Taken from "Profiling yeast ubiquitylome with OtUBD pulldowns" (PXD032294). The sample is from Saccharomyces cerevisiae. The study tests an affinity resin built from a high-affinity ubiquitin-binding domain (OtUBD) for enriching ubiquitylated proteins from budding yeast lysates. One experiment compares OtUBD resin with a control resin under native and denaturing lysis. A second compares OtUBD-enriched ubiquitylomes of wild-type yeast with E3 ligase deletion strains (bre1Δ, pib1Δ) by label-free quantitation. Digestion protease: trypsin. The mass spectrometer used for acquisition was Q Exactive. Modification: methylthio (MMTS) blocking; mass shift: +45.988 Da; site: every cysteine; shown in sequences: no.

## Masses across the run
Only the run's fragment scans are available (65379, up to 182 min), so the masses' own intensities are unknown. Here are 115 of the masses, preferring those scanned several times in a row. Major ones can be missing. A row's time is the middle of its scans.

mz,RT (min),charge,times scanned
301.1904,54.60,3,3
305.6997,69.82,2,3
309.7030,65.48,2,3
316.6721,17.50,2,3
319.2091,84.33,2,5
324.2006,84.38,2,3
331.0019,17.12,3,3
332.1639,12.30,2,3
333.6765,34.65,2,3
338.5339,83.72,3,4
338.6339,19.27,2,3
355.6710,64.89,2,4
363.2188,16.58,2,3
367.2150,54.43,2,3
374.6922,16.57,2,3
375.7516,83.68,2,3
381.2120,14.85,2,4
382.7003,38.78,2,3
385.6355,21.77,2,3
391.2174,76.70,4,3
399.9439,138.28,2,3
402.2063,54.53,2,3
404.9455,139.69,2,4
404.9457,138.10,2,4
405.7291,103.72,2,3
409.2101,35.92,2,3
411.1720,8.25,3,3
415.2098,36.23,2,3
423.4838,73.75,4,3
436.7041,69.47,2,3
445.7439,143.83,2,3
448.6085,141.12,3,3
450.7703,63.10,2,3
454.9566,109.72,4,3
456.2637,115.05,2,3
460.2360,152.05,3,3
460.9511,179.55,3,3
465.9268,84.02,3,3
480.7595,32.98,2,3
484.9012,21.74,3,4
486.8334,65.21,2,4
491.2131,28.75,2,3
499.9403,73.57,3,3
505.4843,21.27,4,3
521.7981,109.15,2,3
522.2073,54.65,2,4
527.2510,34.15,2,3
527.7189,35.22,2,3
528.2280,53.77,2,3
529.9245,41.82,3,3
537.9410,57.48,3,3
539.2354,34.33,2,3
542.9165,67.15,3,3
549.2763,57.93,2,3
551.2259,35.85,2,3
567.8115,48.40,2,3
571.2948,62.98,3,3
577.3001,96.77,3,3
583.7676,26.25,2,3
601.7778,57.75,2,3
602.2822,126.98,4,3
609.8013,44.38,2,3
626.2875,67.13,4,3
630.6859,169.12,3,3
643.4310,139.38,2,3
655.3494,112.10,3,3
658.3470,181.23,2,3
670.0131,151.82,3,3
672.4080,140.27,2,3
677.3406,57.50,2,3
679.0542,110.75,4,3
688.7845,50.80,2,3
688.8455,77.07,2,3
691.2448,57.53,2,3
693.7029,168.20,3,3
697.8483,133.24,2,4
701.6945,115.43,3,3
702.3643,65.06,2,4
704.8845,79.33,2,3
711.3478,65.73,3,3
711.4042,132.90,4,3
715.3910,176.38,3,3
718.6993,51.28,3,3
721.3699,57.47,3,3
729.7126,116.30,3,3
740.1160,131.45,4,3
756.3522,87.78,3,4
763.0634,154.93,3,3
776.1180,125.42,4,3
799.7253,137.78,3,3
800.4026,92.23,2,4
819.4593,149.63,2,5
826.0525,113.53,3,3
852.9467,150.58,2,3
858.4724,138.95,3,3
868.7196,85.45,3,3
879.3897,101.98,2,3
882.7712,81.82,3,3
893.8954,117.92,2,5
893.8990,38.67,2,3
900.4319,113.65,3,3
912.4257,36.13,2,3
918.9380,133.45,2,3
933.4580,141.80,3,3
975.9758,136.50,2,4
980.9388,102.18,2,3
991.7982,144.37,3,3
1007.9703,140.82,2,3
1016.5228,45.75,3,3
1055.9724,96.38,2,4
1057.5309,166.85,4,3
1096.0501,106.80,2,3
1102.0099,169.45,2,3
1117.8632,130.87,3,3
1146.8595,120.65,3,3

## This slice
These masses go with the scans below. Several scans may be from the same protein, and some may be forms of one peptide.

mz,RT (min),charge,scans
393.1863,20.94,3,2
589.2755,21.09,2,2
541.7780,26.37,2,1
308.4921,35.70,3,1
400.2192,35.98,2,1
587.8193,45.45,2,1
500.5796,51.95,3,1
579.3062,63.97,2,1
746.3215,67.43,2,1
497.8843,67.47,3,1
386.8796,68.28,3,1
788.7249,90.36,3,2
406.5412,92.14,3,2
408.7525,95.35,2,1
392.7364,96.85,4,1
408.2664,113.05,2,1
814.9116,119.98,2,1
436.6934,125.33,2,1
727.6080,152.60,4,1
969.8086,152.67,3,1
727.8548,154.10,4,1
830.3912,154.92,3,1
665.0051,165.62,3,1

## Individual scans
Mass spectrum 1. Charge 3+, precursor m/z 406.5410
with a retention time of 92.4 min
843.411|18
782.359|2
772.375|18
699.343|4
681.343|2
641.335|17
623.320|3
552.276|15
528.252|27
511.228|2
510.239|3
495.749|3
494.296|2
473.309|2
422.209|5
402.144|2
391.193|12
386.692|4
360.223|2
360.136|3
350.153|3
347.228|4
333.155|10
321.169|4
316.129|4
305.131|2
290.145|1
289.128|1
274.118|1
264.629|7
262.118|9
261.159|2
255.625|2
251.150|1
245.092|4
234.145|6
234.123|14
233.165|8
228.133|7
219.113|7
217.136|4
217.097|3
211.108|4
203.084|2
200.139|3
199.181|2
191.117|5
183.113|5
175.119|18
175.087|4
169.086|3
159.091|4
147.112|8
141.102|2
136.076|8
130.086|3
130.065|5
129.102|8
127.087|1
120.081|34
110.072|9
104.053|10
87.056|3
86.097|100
Assignments: 86.097 imm L/I; 87.056 imm N; 104.053 imm M; 110.072 imm H; 120.081 imm F; 175.119 y1; 191.117 internal FA-CO; 200.139 a2; 203.084 internal AM; 211.108 b2-NH3; 219.113 internal FA; 228.133 b2; 234.123 internal NF-CO; 251.150 internal IH; 255.625 y4-H2O²⁺; 262.118 internal NF; 264.629 y4²⁺; 290.145 y2; 321.169 y5²⁺; 333.155 internal NFA; 350.153 internal FAM; 386.692 y6²⁺; 391.193 y3; 422.209 y7²⁺; 495.749 y8²⁺; 510.239 y4-H2O; 511.228 y4-NH3; 528.252 y4; 623.320 y5-H2O; 641.335 y5; 772.375 y6; 843.411 y7
Peptide candidates: {"INFAMIHTDR": 0.99}
Protein: Ribose-phosphate pyrophosphokinase 1 (PRS1, P32895)

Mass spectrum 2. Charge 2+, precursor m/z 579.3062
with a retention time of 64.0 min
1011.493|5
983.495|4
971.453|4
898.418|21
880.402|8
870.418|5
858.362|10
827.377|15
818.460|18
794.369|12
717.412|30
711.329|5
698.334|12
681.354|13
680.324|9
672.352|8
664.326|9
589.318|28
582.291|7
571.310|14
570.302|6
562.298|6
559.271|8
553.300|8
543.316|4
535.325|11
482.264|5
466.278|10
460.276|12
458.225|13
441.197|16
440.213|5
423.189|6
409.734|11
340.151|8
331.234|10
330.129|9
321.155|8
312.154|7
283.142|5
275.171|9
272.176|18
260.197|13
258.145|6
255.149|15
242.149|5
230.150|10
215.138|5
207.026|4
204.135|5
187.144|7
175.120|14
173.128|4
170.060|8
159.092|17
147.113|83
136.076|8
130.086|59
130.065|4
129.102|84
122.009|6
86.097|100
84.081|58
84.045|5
Assignments: 84.045 a1; 84.081 imm K-NH3; 86.097 imm L/I; 129.102 y1-H2O; 130.086 y1-NH3; 147.113 y1; 187.144 internal LT-CO; 215.138 internal LT; 230.150 internal TK; 258.145 internal KE; 260.197 y2; 312.154 a3; 330.129 internal EEA; 331.234 y3; 340.151 b3; 409.734 y7²⁺; 423.189 b4-H2O; 441.197 b4; 458.225 internal KEEA; 460.276 y4; 466.278 y8²⁺; 570.302 prec-H2O²⁺; 571.310 y5-H2O; 589.318 y5; 680.324 b6-H2O; 698.334 b6; 717.412 y6; 818.460 y7; 827.377 b7; 870.418 a8; 880.402 b8-H2O; 898.418 b8; 1011.493 b9
Peptide candidates: {"(-17.03)-QDLTKEEAIK": 0.99}
Protein: Proteasome subunit beta type-2 (PUP1, P25043)

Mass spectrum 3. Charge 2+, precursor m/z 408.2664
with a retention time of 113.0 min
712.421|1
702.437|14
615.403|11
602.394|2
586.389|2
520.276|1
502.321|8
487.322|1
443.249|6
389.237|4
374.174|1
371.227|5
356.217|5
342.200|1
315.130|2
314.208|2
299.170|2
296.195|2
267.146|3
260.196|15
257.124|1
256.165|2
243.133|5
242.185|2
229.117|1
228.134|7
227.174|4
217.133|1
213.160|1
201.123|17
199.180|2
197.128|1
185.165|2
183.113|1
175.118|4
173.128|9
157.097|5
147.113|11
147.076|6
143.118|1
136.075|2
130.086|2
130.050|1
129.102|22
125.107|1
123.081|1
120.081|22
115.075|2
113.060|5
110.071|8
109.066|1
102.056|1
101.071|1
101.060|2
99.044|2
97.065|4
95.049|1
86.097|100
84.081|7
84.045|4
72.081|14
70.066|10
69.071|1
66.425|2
Assignments: 84.045 imm E-H2O; 84.081 imm K-NH3; 86.097 imm L/I; 102.056 imm E; 129.102 y1-H2O; 130.086 y1-NH3; 147.113 y1; 173.128 a2; 183.113 b2-H2O; 199.180 internal LL-CO; 201.123 b2; 227.174 internal LL; 242.185 y2-H2O; 243.133 internal LE; 260.196 y2; 296.195 b3-H2O; 314.208 b3; 356.217 internal LLE; 371.227 y3-H2O; 389.237 y3; 443.249 internal SLLE; 502.321 y4; 615.403 y5; 702.437 y6
Peptide candidates: {"LSLLEIK": 0.99}
Protein: Uncharacterized protein YGR117C (YGR117C, P53270)

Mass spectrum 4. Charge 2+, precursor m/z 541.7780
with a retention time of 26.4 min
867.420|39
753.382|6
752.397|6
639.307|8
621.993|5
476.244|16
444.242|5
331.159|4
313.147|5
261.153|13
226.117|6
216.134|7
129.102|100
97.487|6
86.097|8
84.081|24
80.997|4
Assignments: 84.081 imm K-NH3; 86.097 imm L/I; 129.102 y1-H2O; 216.134 b2; 261.153 y2; 313.147 b3-H2O; 331.159 b3; 444.242 b4; 476.244 y4; 639.307 y5; 752.397 y6; 867.420 y7
Peptide candidates: {"SKDLYSQNK": 0.99}
Protein: Ribose-phosphate pyrophosphokinase 1 (PRS1, P32895)

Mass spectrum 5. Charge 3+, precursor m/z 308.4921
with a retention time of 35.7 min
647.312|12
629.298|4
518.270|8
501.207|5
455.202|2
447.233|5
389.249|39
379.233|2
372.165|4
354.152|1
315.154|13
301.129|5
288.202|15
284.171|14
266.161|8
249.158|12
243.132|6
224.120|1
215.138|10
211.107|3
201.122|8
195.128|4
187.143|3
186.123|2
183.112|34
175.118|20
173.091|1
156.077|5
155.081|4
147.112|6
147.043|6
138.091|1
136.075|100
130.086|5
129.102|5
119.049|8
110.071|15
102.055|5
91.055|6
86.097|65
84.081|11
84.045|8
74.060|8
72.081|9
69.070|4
Assignments: 74.060 y1²⁺; 84.045 imm E-H2O; 84.081 imm K-NH3; 86.097 imm L/I; 102.055 imm E; 110.071 imm H; 129.102 y1-H2O; 130.086 y1-NH3; 136.075 imm Y; 147.112 y1; 215.138 internal IE-CO; 224.120 y3²⁺; 243.132 internal IE; 249.158 a2; 266.161 y2-H2O; 284.171 y2; 301.129 internal YH; 315.154 y5-H2O²⁺; 372.165 internal AYH; 447.233 y3; 501.207 internal EAYH; 518.270 y4; 629.298 y5-H2O; 647.312 y5
Peptide candidates: {"YIEAYHK": 0.99}
Protein: Transposon Ty1-ER1 Gag-Pol polyprotein (TY1B-ER1, Q03612) (or a close relative)

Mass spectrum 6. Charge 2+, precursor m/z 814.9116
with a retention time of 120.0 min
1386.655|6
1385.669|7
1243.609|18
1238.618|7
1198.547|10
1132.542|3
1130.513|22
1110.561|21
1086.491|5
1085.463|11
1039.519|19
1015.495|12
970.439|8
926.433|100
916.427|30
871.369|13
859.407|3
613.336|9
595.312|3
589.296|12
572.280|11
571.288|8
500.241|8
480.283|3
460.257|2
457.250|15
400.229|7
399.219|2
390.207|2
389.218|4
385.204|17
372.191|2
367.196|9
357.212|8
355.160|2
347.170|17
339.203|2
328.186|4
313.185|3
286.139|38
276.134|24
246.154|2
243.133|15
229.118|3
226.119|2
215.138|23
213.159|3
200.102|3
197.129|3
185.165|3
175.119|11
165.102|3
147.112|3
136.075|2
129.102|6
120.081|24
Assignments: no ion series assigned
Peptide candidates: no confident match

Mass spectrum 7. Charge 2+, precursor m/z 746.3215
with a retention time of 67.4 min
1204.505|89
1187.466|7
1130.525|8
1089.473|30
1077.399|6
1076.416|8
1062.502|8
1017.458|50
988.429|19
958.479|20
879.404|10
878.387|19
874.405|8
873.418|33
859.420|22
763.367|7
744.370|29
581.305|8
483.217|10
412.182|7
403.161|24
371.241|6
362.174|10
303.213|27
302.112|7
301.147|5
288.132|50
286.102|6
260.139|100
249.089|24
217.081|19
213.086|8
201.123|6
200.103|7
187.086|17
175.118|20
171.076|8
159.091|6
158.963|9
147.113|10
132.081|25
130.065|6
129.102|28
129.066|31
Assignments: 129.102 y1-H2O; 147.113 y1; 159.091 imm W; 217.081 internal DT; 260.139 a2; 288.132 b2; 302.112 internal WD; 303.213 y2; 403.161 b3; 581.305 y4; 744.370 y5; 873.418 y6; 988.429 y7; 1089.473 y8; 1187.466 y9-NH3; 1204.505 y9
Peptide candidates: {"TWDTDEYYDRK": 0.99}
Protein: Transposon Ty1-ER1 Gag-Pol polyprotein (TY1B-ER1, Q03612) (or a close relative)

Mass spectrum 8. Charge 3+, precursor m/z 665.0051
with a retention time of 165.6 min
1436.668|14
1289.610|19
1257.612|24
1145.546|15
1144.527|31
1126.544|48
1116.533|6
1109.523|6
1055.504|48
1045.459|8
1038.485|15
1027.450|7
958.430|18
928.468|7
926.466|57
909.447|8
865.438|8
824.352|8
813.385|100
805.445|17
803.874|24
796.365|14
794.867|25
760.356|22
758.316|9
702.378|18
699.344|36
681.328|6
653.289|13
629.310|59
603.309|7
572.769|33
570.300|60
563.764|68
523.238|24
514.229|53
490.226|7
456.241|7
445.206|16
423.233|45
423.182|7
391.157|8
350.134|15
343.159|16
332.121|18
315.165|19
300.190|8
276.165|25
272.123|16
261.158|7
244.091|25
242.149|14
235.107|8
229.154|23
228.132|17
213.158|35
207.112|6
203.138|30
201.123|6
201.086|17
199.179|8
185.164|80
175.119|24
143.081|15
Assignments: 203.138 y2; 300.190 internal ISV; 332.121 internal YGE-H2O; 350.134 internal YGE; 514.229 b9-H2O²⁺; 523.238 b9²⁺; 563.764 b10-H2O²⁺; 572.769 b10²⁺; 629.310 b11²⁺; 758.316 b6; 760.356 b13²⁺; 794.867 b14-H2O²⁺; 803.874 b14²⁺; 958.430 b8; 1027.450 b9-H2O; 1045.459 b9; 1116.533 a10; 1144.527 b10; 1257.612 b11
Peptide candidates: {"RDHYGESISVLFDSLAAL": 0.99}
Protein: Ribose-phosphate pyrophosphokinase 1 (PRS1, P32895)

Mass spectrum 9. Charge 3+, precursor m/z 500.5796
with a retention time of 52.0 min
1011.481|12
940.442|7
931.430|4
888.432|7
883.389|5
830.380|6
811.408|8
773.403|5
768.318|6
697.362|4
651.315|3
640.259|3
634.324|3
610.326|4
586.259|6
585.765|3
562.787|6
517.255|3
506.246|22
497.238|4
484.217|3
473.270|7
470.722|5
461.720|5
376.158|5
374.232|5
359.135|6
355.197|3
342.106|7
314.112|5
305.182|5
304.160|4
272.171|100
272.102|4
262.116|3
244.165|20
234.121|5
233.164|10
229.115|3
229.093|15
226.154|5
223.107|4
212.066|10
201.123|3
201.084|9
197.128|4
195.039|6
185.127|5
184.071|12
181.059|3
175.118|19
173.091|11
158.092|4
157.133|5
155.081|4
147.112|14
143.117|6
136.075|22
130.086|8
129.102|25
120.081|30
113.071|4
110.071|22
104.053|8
Assignments: 110.071 imm H; 120.081 imm F; 129.102 y1-H2O; 130.086 y1-NH3; 147.112 y1; 212.066 b2-NH3; 226.154 y2-H2O; 229.093 b2; 244.165 y2; 355.197 y3-NH3; 359.135 b3-NH3; 376.158 b3; 461.720 y8-H2O²⁺; 470.722 y8²⁺; 473.270 y4; 497.238 y9-H2O²⁺; 506.246 y9²⁺; 562.787 y10²⁺; 610.326 y5; 697.362 y6; 811.408 y7; 940.442 y8; 1011.481 y9
Peptide candidates: {"NNFLAENSHTQPK": 0.99}
Protein: Proteasome subunit beta type-2 (PUP1, P25043)

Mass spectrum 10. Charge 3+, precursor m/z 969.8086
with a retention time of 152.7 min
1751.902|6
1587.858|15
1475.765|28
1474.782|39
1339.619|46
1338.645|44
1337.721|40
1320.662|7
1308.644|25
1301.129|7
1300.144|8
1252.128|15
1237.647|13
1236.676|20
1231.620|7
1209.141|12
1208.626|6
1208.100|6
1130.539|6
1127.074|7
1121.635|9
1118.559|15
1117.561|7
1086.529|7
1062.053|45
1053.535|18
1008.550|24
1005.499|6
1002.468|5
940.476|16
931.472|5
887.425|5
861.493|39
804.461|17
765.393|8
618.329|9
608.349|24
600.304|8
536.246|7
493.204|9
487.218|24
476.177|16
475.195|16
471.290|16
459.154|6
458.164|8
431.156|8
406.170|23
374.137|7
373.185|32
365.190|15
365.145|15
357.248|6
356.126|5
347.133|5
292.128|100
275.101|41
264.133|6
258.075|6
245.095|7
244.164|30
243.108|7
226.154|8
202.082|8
Assignments: 202.082 internal NS; 226.154 y2-H2O; 243.108 internal QN; 244.164 y2; 264.133 a2; 275.101 b2-NH3; 292.128 b2; 347.133 internal NSY-H2O; 357.248 y3; 365.145 internal NSY; 365.190 internal HNL; 373.185 internal PFQ; 406.170 b3; 471.290 y4; 475.195 b4-H2O; 476.177 b4-NH3; 493.204 b4; 536.246 internal PFQY; 608.349 y5; 804.461 y7; 861.493 y8; 931.472 y16-NH3²⁺; 1008.550 y9; 1053.535 y18-NH3²⁺; 1062.053 y18²⁺; 1117.561 y19-H2O²⁺; 1121.635 y10; 1208.100 y20²⁺; 1236.676 y11; 1300.144 y22-NH3²⁺; 1308.644 y22²⁺; 1337.721 y12; 1474.782 y13; 1587.858 y14
Peptide candidates: {"YQNSYEPFQYLHTDIFGPVHNLPK": 0.99}
Protein: Transposon Ty1-ER1 Gag-Pol polyprotein (TY1B-ER1, Q03612) (or a close relative)

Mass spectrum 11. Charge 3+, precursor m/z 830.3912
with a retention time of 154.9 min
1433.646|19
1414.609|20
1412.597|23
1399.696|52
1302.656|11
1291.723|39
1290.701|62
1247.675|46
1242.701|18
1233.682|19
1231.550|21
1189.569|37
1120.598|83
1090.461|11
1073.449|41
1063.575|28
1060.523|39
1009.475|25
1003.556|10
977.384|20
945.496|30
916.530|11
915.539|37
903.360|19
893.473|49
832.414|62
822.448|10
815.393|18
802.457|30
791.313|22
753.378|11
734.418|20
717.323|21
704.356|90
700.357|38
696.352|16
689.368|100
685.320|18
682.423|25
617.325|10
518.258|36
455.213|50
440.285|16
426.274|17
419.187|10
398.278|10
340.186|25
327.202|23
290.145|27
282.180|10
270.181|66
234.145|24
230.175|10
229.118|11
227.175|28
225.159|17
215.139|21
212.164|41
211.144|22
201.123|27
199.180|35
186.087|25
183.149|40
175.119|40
Assignments: 175.119 y1; 290.145 y2; 340.186 internal EIP; 419.187 y3; 455.213 internal PLED; 518.258 y4; 617.325 y5; 696.352 internal PLEDLQ; 700.357 y12²⁺; 704.356 y6; 791.313 b8; 815.393 y7-NH3; 832.414 y7; 945.496 y8; 977.384 b10; 1060.523 y9; 1090.461 b11; 1189.569 y10; 1302.656 y11; 1399.696 y12
Peptide candidates: {"SDSSNSNVGEIPLEDLQSVVEDR": 0.99}
Protein: Uncharacterized protein YGR117C (YGR117C, P53270)

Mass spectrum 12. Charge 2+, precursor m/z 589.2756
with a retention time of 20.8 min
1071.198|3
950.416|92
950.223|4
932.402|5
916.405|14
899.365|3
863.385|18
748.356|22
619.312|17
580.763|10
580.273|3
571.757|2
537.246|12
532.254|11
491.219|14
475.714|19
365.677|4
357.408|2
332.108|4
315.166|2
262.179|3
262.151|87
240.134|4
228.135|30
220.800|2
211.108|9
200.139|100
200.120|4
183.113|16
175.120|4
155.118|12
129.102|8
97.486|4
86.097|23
Assignments: 86.097 imm L/I; 175.120 y1; 200.139 a2; 211.108 b2-NH3; 228.135 b2; 262.151 y2; 315.166 b3; 332.108 internal SDE; 365.677 y6-H2O²⁺; 475.714 y8²⁺; 491.219 y4; 532.254 y9²⁺; 580.273 prec-H2O²⁺; 580.763 prec-NH3²⁺; 619.312 y5; 748.356 y6; 863.385 y7; 899.365 b8-NH3; 916.405 b8; 932.402 y8-H2O; 950.416 y8
Peptide candidates: {"NLSDEKNDSR": 0.99}
Protein: Transposon Ty1-ER1 Gag-Pol polyprotein (TY1B-ER1, Q03612) (or a close relative)

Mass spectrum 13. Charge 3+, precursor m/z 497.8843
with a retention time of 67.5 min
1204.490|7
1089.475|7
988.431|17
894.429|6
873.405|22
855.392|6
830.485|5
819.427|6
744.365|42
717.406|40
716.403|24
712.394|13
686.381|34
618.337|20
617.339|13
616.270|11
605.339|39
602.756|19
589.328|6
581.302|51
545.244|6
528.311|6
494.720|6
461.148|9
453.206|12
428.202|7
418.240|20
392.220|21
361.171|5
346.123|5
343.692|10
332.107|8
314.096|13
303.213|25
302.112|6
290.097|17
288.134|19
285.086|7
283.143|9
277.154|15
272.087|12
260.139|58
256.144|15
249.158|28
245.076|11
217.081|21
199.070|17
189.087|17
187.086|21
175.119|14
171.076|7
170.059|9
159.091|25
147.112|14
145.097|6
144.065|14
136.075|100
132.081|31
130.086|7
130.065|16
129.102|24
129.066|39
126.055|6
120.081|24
The same neutral mass as scan 7, at another charge and at about the same time. The peaks in common include that scan's b2, y1, y2, y4, y5, y6, y7 and y8.
Assignments: 129.102 y1-H2O; 130.086 y1-NH3; 136.075 imm Y; 147.112 y1; 159.091 imm W; 260.139 a2; 288.134 b2; 303.213 y2; 314.096 internal DTD-H2O; 332.107 internal DTD; 346.123 internal TDE; 418.240 y3; 428.202 y6-H2O²⁺; 461.148 internal DTDE; 494.720 y7²⁺; 545.244 y8²⁺; 581.302 y4; 602.756 y9²⁺; 744.365 y5; 855.392 y6-H2O; 873.405 y6; 988.431 y7; 1089.475 y8
Peptide candidates: {"TWDTDEYYDRK": 0.99}
Protein: Transposon Ty1-ER1 Gag-Pol polyprotein (TY1B-ER1, Q03612) (or a close relative)

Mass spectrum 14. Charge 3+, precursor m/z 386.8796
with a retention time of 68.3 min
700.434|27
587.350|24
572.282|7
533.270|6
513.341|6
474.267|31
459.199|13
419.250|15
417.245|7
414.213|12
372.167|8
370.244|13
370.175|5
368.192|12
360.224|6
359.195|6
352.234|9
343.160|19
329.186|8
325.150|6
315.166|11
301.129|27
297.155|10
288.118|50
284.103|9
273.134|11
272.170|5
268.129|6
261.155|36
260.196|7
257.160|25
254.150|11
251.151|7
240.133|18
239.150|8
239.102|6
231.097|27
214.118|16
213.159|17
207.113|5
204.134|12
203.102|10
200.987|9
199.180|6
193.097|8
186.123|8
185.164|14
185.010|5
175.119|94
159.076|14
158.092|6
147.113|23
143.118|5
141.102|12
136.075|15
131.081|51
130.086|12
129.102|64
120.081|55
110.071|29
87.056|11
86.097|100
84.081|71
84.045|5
Assignments: 84.081 imm K-NH3; 86.097 imm L/I; 110.071 imm H; 129.102 y1-H2O; 130.086 y1-NH3; 131.081 y3²⁺; 136.075 imm Y; 147.113 y1; 159.076 b2; 186.123 y2-H2O; 204.134 y2; 214.118 internal GGV; 261.155 y3; 360.224 y4; 372.167 internal AYH; 414.213 internal YHL; 417.245 y5; 419.250 y9²⁺; 459.199 b4; 474.267 y6; 572.282 b5; 587.350 y7; 700.434 y8
Peptide candidates: {"SAYHLIGGVGGK": 0.99}
Protein: Protein transport protein SEC24 (SEC24, P40482)

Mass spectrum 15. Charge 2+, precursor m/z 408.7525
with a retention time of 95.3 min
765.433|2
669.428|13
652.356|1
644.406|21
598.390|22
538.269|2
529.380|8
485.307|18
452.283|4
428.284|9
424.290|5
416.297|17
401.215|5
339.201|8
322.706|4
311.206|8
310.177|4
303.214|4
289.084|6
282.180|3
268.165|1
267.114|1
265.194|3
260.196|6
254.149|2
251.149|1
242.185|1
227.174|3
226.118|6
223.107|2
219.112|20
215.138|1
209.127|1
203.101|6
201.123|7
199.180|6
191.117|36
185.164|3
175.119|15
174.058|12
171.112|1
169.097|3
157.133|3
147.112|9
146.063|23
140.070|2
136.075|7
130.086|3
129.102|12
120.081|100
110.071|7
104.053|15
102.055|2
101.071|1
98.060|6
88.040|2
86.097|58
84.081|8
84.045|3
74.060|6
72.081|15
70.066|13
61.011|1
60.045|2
Assignments: 70.066 imm P; 84.081 imm K-NH3; 86.097 imm L/I; 120.081 imm F; 129.102 y1-H2O; 130.086 y1-NH3; 147.112 y1; 169.097 internal PA; 171.112 internal LG; 191.117 a2; 219.112 b2; 226.118 internal GPA; 242.185 y2-H2O; 260.196 y2; 268.165 internal LGP; 282.180 internal PAL; 339.201 internal ALGP; 428.284 y4; 485.307 y5; 598.390 y6; 669.428 y7
Peptide candidates: {"FALGPALK": 0.99}
Protein: Protein transport protein SEC24 (SEC24, P40482) (or a close relative)

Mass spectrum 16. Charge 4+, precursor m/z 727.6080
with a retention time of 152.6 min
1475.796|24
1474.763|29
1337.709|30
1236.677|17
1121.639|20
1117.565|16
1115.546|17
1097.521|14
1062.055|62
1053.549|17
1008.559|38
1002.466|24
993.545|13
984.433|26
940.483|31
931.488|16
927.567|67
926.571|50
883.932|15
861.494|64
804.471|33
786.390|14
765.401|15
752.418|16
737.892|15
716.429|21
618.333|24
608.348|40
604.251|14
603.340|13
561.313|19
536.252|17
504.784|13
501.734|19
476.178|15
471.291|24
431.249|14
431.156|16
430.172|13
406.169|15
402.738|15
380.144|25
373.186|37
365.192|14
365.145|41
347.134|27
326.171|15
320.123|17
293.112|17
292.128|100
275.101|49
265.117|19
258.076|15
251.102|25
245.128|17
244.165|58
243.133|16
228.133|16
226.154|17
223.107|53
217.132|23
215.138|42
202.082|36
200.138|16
The same neutral mass as scan 10, in a different charge state and at about the same time. Recurring here: that scan's y7, y8, y9, y10, y11, y12, y13 and y18²⁺.
Assignments: 200.138 internal NL-CO; 202.082 internal NS; 217.132 internal PF-CO; 223.107 internal SY-CO; 226.154 y2-H2O; 228.133 internal NL; 244.165 y2; 245.128 internal PF; 251.102 internal SY; 265.117 internal YE-CO; 275.101 b2-NH3; 292.128 b2; 293.112 internal YE; 347.134 internal NSY-H2O; 365.145 internal NSY; 365.192 internal HNL; 373.186 internal PFQ; 380.144 internal SYE; 402.738 y7²⁺; 406.169 b3; 431.249 y8²⁺; 471.291 y4; 476.178 b4-NH3; 504.784 y9²⁺; 536.252 internal PFQY; 561.313 internal PVHNL; 608.348 y5; 737.892 y13²⁺; 786.390 internal PFQYLH; 804.471 y7; 861.494 y8; 931.488 y16-NH3²⁺; 1008.559 y9; 1053.549 y18-NH3²⁺; 1062.055 y18²⁺; 1117.565 y19-H2O²⁺; 1121.639 y10; 1236.677 y11; 1337.709 y12; 1474.763 y13
Peptide candidates: {"YQNSYEPFQYLHTDIFGPVHNLPK": 0.99}
Protein: Transposon Ty1-ER1 Gag-Pol polyprotein (TY1B-ER1, Q03612) (or a close relative)

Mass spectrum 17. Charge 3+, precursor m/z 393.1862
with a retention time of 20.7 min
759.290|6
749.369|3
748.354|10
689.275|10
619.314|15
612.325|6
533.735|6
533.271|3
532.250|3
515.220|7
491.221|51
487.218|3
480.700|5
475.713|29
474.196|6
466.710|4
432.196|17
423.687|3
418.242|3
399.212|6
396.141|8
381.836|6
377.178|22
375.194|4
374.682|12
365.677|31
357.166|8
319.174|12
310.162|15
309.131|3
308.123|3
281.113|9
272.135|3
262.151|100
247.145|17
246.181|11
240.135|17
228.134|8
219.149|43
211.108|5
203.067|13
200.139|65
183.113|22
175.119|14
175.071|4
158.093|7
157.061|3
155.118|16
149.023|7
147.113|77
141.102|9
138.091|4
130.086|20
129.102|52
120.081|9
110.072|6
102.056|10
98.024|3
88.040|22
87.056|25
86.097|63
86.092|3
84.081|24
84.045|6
The same neutral mass as scan 12, at another charge and at about the same time. The peaks in common include scan 12's b2, y1, y2, y4, y5, y6, y8²⁺ and y9²⁺.
Assignments: 84.045 imm E-H2O; 84.081 imm K-NH3; 86.097 imm L/I; 87.056 a1; 88.040 imm D; 102.056 imm E; 158.093 y1-NH3; 175.071 internal SD-CO; 175.119 y1; 200.139 a2; 203.067 internal SD; 211.108 b2-NH3; 228.134 b2; 262.151 y2; 310.162 y5²⁺; 365.677 y6-H2O²⁺; 374.682 y6²⁺; 377.178 y3; 423.687 y7-NH3²⁺; 432.196 y7²⁺; 466.710 y8-H2O²⁺; 474.196 y4-NH3; 475.713 y8²⁺; 487.218 internal DEKN; 491.221 y4; 532.250 y9²⁺; 619.314 y5; 748.354 y6
Peptide candidates: {"NLSDEKNDSR": 0.99}
Protein: Transposon Ty1-ER1 Gag-Pol polyprotein (TY1B-ER1, Q03612) (or a close relative)

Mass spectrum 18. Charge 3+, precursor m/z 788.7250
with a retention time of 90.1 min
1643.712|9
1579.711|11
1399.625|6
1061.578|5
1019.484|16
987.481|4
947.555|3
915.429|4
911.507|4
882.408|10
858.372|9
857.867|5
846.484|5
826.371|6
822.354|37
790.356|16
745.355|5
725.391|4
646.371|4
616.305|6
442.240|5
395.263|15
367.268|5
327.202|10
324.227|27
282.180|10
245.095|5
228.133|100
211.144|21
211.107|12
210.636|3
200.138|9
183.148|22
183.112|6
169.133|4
Assignments: 183.148 internal PL-CO; 200.138 a2; 211.107 b2-NH3; 211.144 internal PL; 228.133 b2; 245.095 internal PM(+15.99); 282.180 internal LAP; 324.227 internal PLL; 327.202 b3; 395.263 internal PLLA; 442.240 y4; 616.305 y6; 745.355 y7; 790.356 y15-CH4SO²⁺; 822.354 y15²⁺; 857.867 y16²⁺; 858.372 y16²⁺+i; 882.408 y8; 947.555 b9-H2O; 987.481 y19-CH4SO²⁺; 1019.484 y19²⁺; 1399.625 y13; 1579.711 y15-CH4SO; 1643.712 y15
Peptide candidates: {"LNVPLLAPM(+15.99)SQSNTHESSHASK": 0.90}
Protein: Transposon Ty1-ER1 Gag-Pol polyprotein (TY1B-ER1, Q03612) (or a close relative)

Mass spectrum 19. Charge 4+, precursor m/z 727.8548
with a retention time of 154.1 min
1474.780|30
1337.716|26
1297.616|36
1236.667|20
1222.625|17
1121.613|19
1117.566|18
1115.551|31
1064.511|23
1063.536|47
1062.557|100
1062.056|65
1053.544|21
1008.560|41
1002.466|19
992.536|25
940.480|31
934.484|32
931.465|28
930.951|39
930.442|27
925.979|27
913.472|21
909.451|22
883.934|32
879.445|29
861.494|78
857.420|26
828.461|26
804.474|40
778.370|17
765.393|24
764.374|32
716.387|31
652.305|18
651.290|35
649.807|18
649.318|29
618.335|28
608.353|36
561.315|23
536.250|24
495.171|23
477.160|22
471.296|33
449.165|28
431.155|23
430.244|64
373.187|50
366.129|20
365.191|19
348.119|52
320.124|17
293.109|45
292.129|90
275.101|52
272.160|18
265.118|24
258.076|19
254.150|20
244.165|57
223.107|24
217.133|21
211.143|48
Relative to scan 10, the neutral mass is about 0.99 Da heavier. Recurring here: that scan's y5, y7, y8, y9, y11, y12, y13 and y18²⁺.
Assignments: 244.165 y2; 254.150 internal GPV; 275.101 b2-NH3; 292.129 b2; 348.119 internal N(+0.98)SY-H2O; 365.191 internal HNL; 366.129 internal N(+0.98)SY; 373.187 internal PFQ; 471.296 y4; 477.160 b4-NH3; 495.171 internal N(+0.98)SYE; 536.250 internal PFQY; 561.315 internal PVHNL; 608.353 y5; 804.474 y7; 861.494 y8; 1008.560 y9; 1053.544 y18-NH3²⁺; 1062.056 y18²⁺; 1062.557 y18²⁺+i; 1117.566 y19-H2O²⁺; 1236.667 y11; 1337.716 y12; 1474.780 y13
Peptide candidates: {"YQN(+0.98)SYEPFQYLHTDIFGPVHNLPK": 0.75, "YQNSYEPFQ(+0.98)YLHTDIFGPVHNLPK": 0.05, "YQNSYEPFQYLHTDIFGPVHNLPK picked at isotope +1": 0.05, "something unlisted": 0.15}
Protein: Transposon Ty1-ER1 Gag-Pol polyprotein (TY1B-ER1, Q03612) (or a close relative)

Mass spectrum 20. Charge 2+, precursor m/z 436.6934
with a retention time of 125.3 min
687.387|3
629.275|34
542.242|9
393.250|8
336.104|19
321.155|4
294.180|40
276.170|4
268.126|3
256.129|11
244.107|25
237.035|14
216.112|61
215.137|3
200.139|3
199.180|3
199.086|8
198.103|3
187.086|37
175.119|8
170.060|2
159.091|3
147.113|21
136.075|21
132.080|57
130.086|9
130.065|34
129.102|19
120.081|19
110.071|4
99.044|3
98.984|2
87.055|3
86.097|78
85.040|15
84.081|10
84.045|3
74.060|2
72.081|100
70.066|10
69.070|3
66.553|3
Assignments: 72.081 imm V; 84.081 imm K-NH3; 120.081 imm F; 129.102 y1-H2O; 130.086 y1-NH3; 147.113 y1; 159.091 imm W; 216.112 a2; 237.035 internal SC; 244.107 b2; 276.170 y2-H2O; 294.180 y2; 336.104 internal SCV; 393.250 y3; 542.242 y4; 629.275 y5
Peptide candidates: {"GWSCVFK": 0.99}
Protein: Transposon Ty1-ER1 Gag-Pol polyprotein (TY1B-ER1, Q03612) (or a close relative)

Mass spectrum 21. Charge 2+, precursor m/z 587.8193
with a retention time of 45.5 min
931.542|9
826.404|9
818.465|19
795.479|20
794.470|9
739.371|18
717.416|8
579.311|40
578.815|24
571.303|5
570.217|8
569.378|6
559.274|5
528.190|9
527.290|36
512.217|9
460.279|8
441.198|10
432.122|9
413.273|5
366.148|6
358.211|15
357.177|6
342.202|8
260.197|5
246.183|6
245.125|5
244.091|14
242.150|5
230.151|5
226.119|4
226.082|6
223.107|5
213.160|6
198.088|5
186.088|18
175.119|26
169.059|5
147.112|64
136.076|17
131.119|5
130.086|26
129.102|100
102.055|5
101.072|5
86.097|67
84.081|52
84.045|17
Compared with scan 2, the neutral mass is about 17.03 Da heavier. Shared peaks include scan 2's y1, y2, y4, y6 and y7. Moved by the same mass: that scan's b3 to 357.177.
Assignments: 84.045 imm E-H2O; 84.081 imm K-NH3; 86.097 imm L/I; 101.072 a1; 102.055 imm E; 129.102 y1-H2O; 130.086 y1-NH3; 147.112 y1; 226.082 b2-H2O; 230.151 internal TK; 244.091 b2; 260.197 y2; 357.177 b3; 441.198 b4-NH3; 460.279 y4; 571.303 y5-H2O; 578.815 prec-H2O²⁺; 579.311 prec-NH3²⁺; 717.416 y6; 818.465 y7; 826.404 b7-H2O; 931.542 y8
Peptide candidates: {"QDLTKEEAIK": 0.99}
Protein: Proteasome subunit beta type-2 (PUP1, P25043)

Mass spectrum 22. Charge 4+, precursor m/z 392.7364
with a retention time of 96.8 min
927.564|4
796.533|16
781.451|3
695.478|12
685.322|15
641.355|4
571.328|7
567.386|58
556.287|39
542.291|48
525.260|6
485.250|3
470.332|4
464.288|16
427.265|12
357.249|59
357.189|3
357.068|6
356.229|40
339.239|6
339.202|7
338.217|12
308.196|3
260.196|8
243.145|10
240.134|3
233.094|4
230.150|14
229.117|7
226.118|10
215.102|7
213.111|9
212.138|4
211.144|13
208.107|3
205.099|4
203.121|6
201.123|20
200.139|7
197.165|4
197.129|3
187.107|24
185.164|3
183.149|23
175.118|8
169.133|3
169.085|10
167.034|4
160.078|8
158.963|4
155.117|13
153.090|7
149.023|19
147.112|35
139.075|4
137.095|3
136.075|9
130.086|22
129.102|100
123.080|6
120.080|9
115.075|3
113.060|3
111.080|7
Assignments: 129.102 y1-H2O; 130.086 y1-NH3; 147.112 y1; 183.149 internal PL-CO; 187.107 internal DV-CO; 205.099 internal MT-CO; 211.144 internal PL; 212.138 internal TK-H2O; 215.102 internal DV; 226.118 b2-NH3; 230.150 internal TK; 233.094 internal MT; 243.145 b2; 260.196 y2; 308.196 internal PLP; 338.217 b3-H2O; 339.202 b3-NH3; 339.239 y3-H2O; 356.229 b3; 357.249 y3; 427.265 b4; 464.288 y8²⁺; 470.332 y4; 525.260 b5-NH3; 542.291 b5; 567.386 y5; 571.328 y10²⁺; 641.355 b6; 695.478 y6; 796.533 y7; 927.564 y8
Peptide candidates: {"KNIADVMTKPLPIK": 0.99}
Protein: Transposon Ty1-ER1 Gag-Pol polyprotein (TY1B-ER1, Q03612) (or a close relative)

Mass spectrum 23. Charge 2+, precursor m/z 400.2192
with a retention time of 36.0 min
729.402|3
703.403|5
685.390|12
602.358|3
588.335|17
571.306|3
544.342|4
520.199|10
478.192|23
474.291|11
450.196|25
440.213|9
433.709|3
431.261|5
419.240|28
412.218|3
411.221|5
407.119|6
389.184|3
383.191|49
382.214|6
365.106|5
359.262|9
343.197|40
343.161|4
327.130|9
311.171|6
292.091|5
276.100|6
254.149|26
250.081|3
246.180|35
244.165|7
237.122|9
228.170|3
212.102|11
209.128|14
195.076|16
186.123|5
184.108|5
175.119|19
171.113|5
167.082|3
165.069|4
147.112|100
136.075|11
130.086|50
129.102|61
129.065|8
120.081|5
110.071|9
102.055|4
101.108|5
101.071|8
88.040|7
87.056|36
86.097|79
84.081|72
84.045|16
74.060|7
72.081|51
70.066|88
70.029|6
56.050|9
Assignments: 70.066 imm P; 72.081 imm V; 84.081 imm K-NH3; 86.097 imm L/I; 87.056 a1; 88.040 imm D; 101.108 imm K; 129.102 y1-H2O; 130.086 y1-NH3; 147.112 y1; 184.108 a2; 195.076 b2-NH3; 212.102 b2; 228.170 y2-H2O; 246.180 y2; 327.130 internal PND; 343.161 internal NDI; 343.197 y6²⁺; 359.262 y3; 440.213 internal PNDI; 474.291 y4; 571.306 y5-NH3; 588.335 y5; 685.390 y6
Peptide candidates: {"NPNDIVK": 0.99}
Protein: Protein transport protein SEC24 (SEC24, P40482)

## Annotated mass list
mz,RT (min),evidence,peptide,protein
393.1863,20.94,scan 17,NLSDEKNDSR,TY1B-ER1 (or a close relative)
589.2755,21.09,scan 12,NLSDEKNDSR,TY1B-ER1 (or a close relative)
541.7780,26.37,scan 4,SKDLYSQNK,PRS1
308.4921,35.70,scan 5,YIEAYHK,TY1B-ER1 (or a close relative)
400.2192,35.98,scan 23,NPNDIVK,SEC24
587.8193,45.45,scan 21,QDLTKEEAIK,PUP1
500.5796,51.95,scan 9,NNFLAENSHTQPK,PUP1
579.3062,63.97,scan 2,(-17.03)-QDLTKEEAIK,PUP1
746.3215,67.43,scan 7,TWDTDEYYDRK,TY1B-ER1 (or a close relative)
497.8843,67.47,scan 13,TWDTDEYYDRK,TY1B-ER1 (or a close relative)
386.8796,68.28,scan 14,SAYHLIGGVGGK,SEC24
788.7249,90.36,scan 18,LNVPLLAPM(+15.99)SQSNTHESSHASK,TY1B-ER1 (or a close relative)
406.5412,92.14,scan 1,INFAMIHTDR,PRS1
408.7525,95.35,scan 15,FALGPALK,SEC24 (or a close relative)
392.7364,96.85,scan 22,KNIADVMTKPLPIK,TY1B-ER1 (or a close relative)
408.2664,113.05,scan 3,LSLLEIK,YGR117C
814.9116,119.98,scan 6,no label,-
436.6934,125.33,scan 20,GWSCVFK,TY1B-ER1 (or a close relative)
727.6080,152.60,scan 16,YQNSYEPFQYLHTDIFGPVHNLPK,TY1B-ER1 (or a close relative)
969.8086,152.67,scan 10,YQNSYEPFQYLHTDIFGPVHNLPK,TY1B-ER1 (or a close relative)
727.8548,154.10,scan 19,YQN(+0.98)SYEPFQYLHTDIFGPVHNLPK (modification uncertain),TY1B-ER1 (or a close relative)
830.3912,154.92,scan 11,SDSSNSNVGEIPLEDLQSVVEDR,YGR117C
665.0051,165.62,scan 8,RDHYGESISVLFDSLAAL,PRS1

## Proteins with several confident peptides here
- Scans 1, 4 and 8: 3 peptides of Ribose-phosphate pyrophosphokinase 1 (PRS1, P32895). These scans cover residues 187-196, 199-207 and 410-427 of its 427 residues.
- Scans 2, 9 and 21: 2 peptides of Proteasome subunit beta type-2 (PUP1, P25043). These scans cover residues 12-24 and 173-182 of its 261 residues.
- Scans 3 and 11: 2 peptides of Uncharacterized protein YGR117C (YGR117C, P53270). These scans cover residues 45-67 and 236-242 of its 476 residues.
- Scans 5, 7, 10, 12, 13, 16, 17, 18, 19, 20 and 22: 7 peptides of Transposon Ty1-ER1 Gag-Pol polyprotein (TY1B-ER1, Q03612). These scans cover residues 363-372, 658-681, 1023-1044, 1250-1256, 1266-1276, 1410-1416 and 1731-1744 of its 1755 residues. Each could also come from a close relative.
- Scans 14, 15 and 23: 3 peptides of Protein transport protein SEC24 (SEC24, P40482). These scans cover residues 422-441 and 533-539 of its 926 residues. 1 of the peptides could also come from a close relative.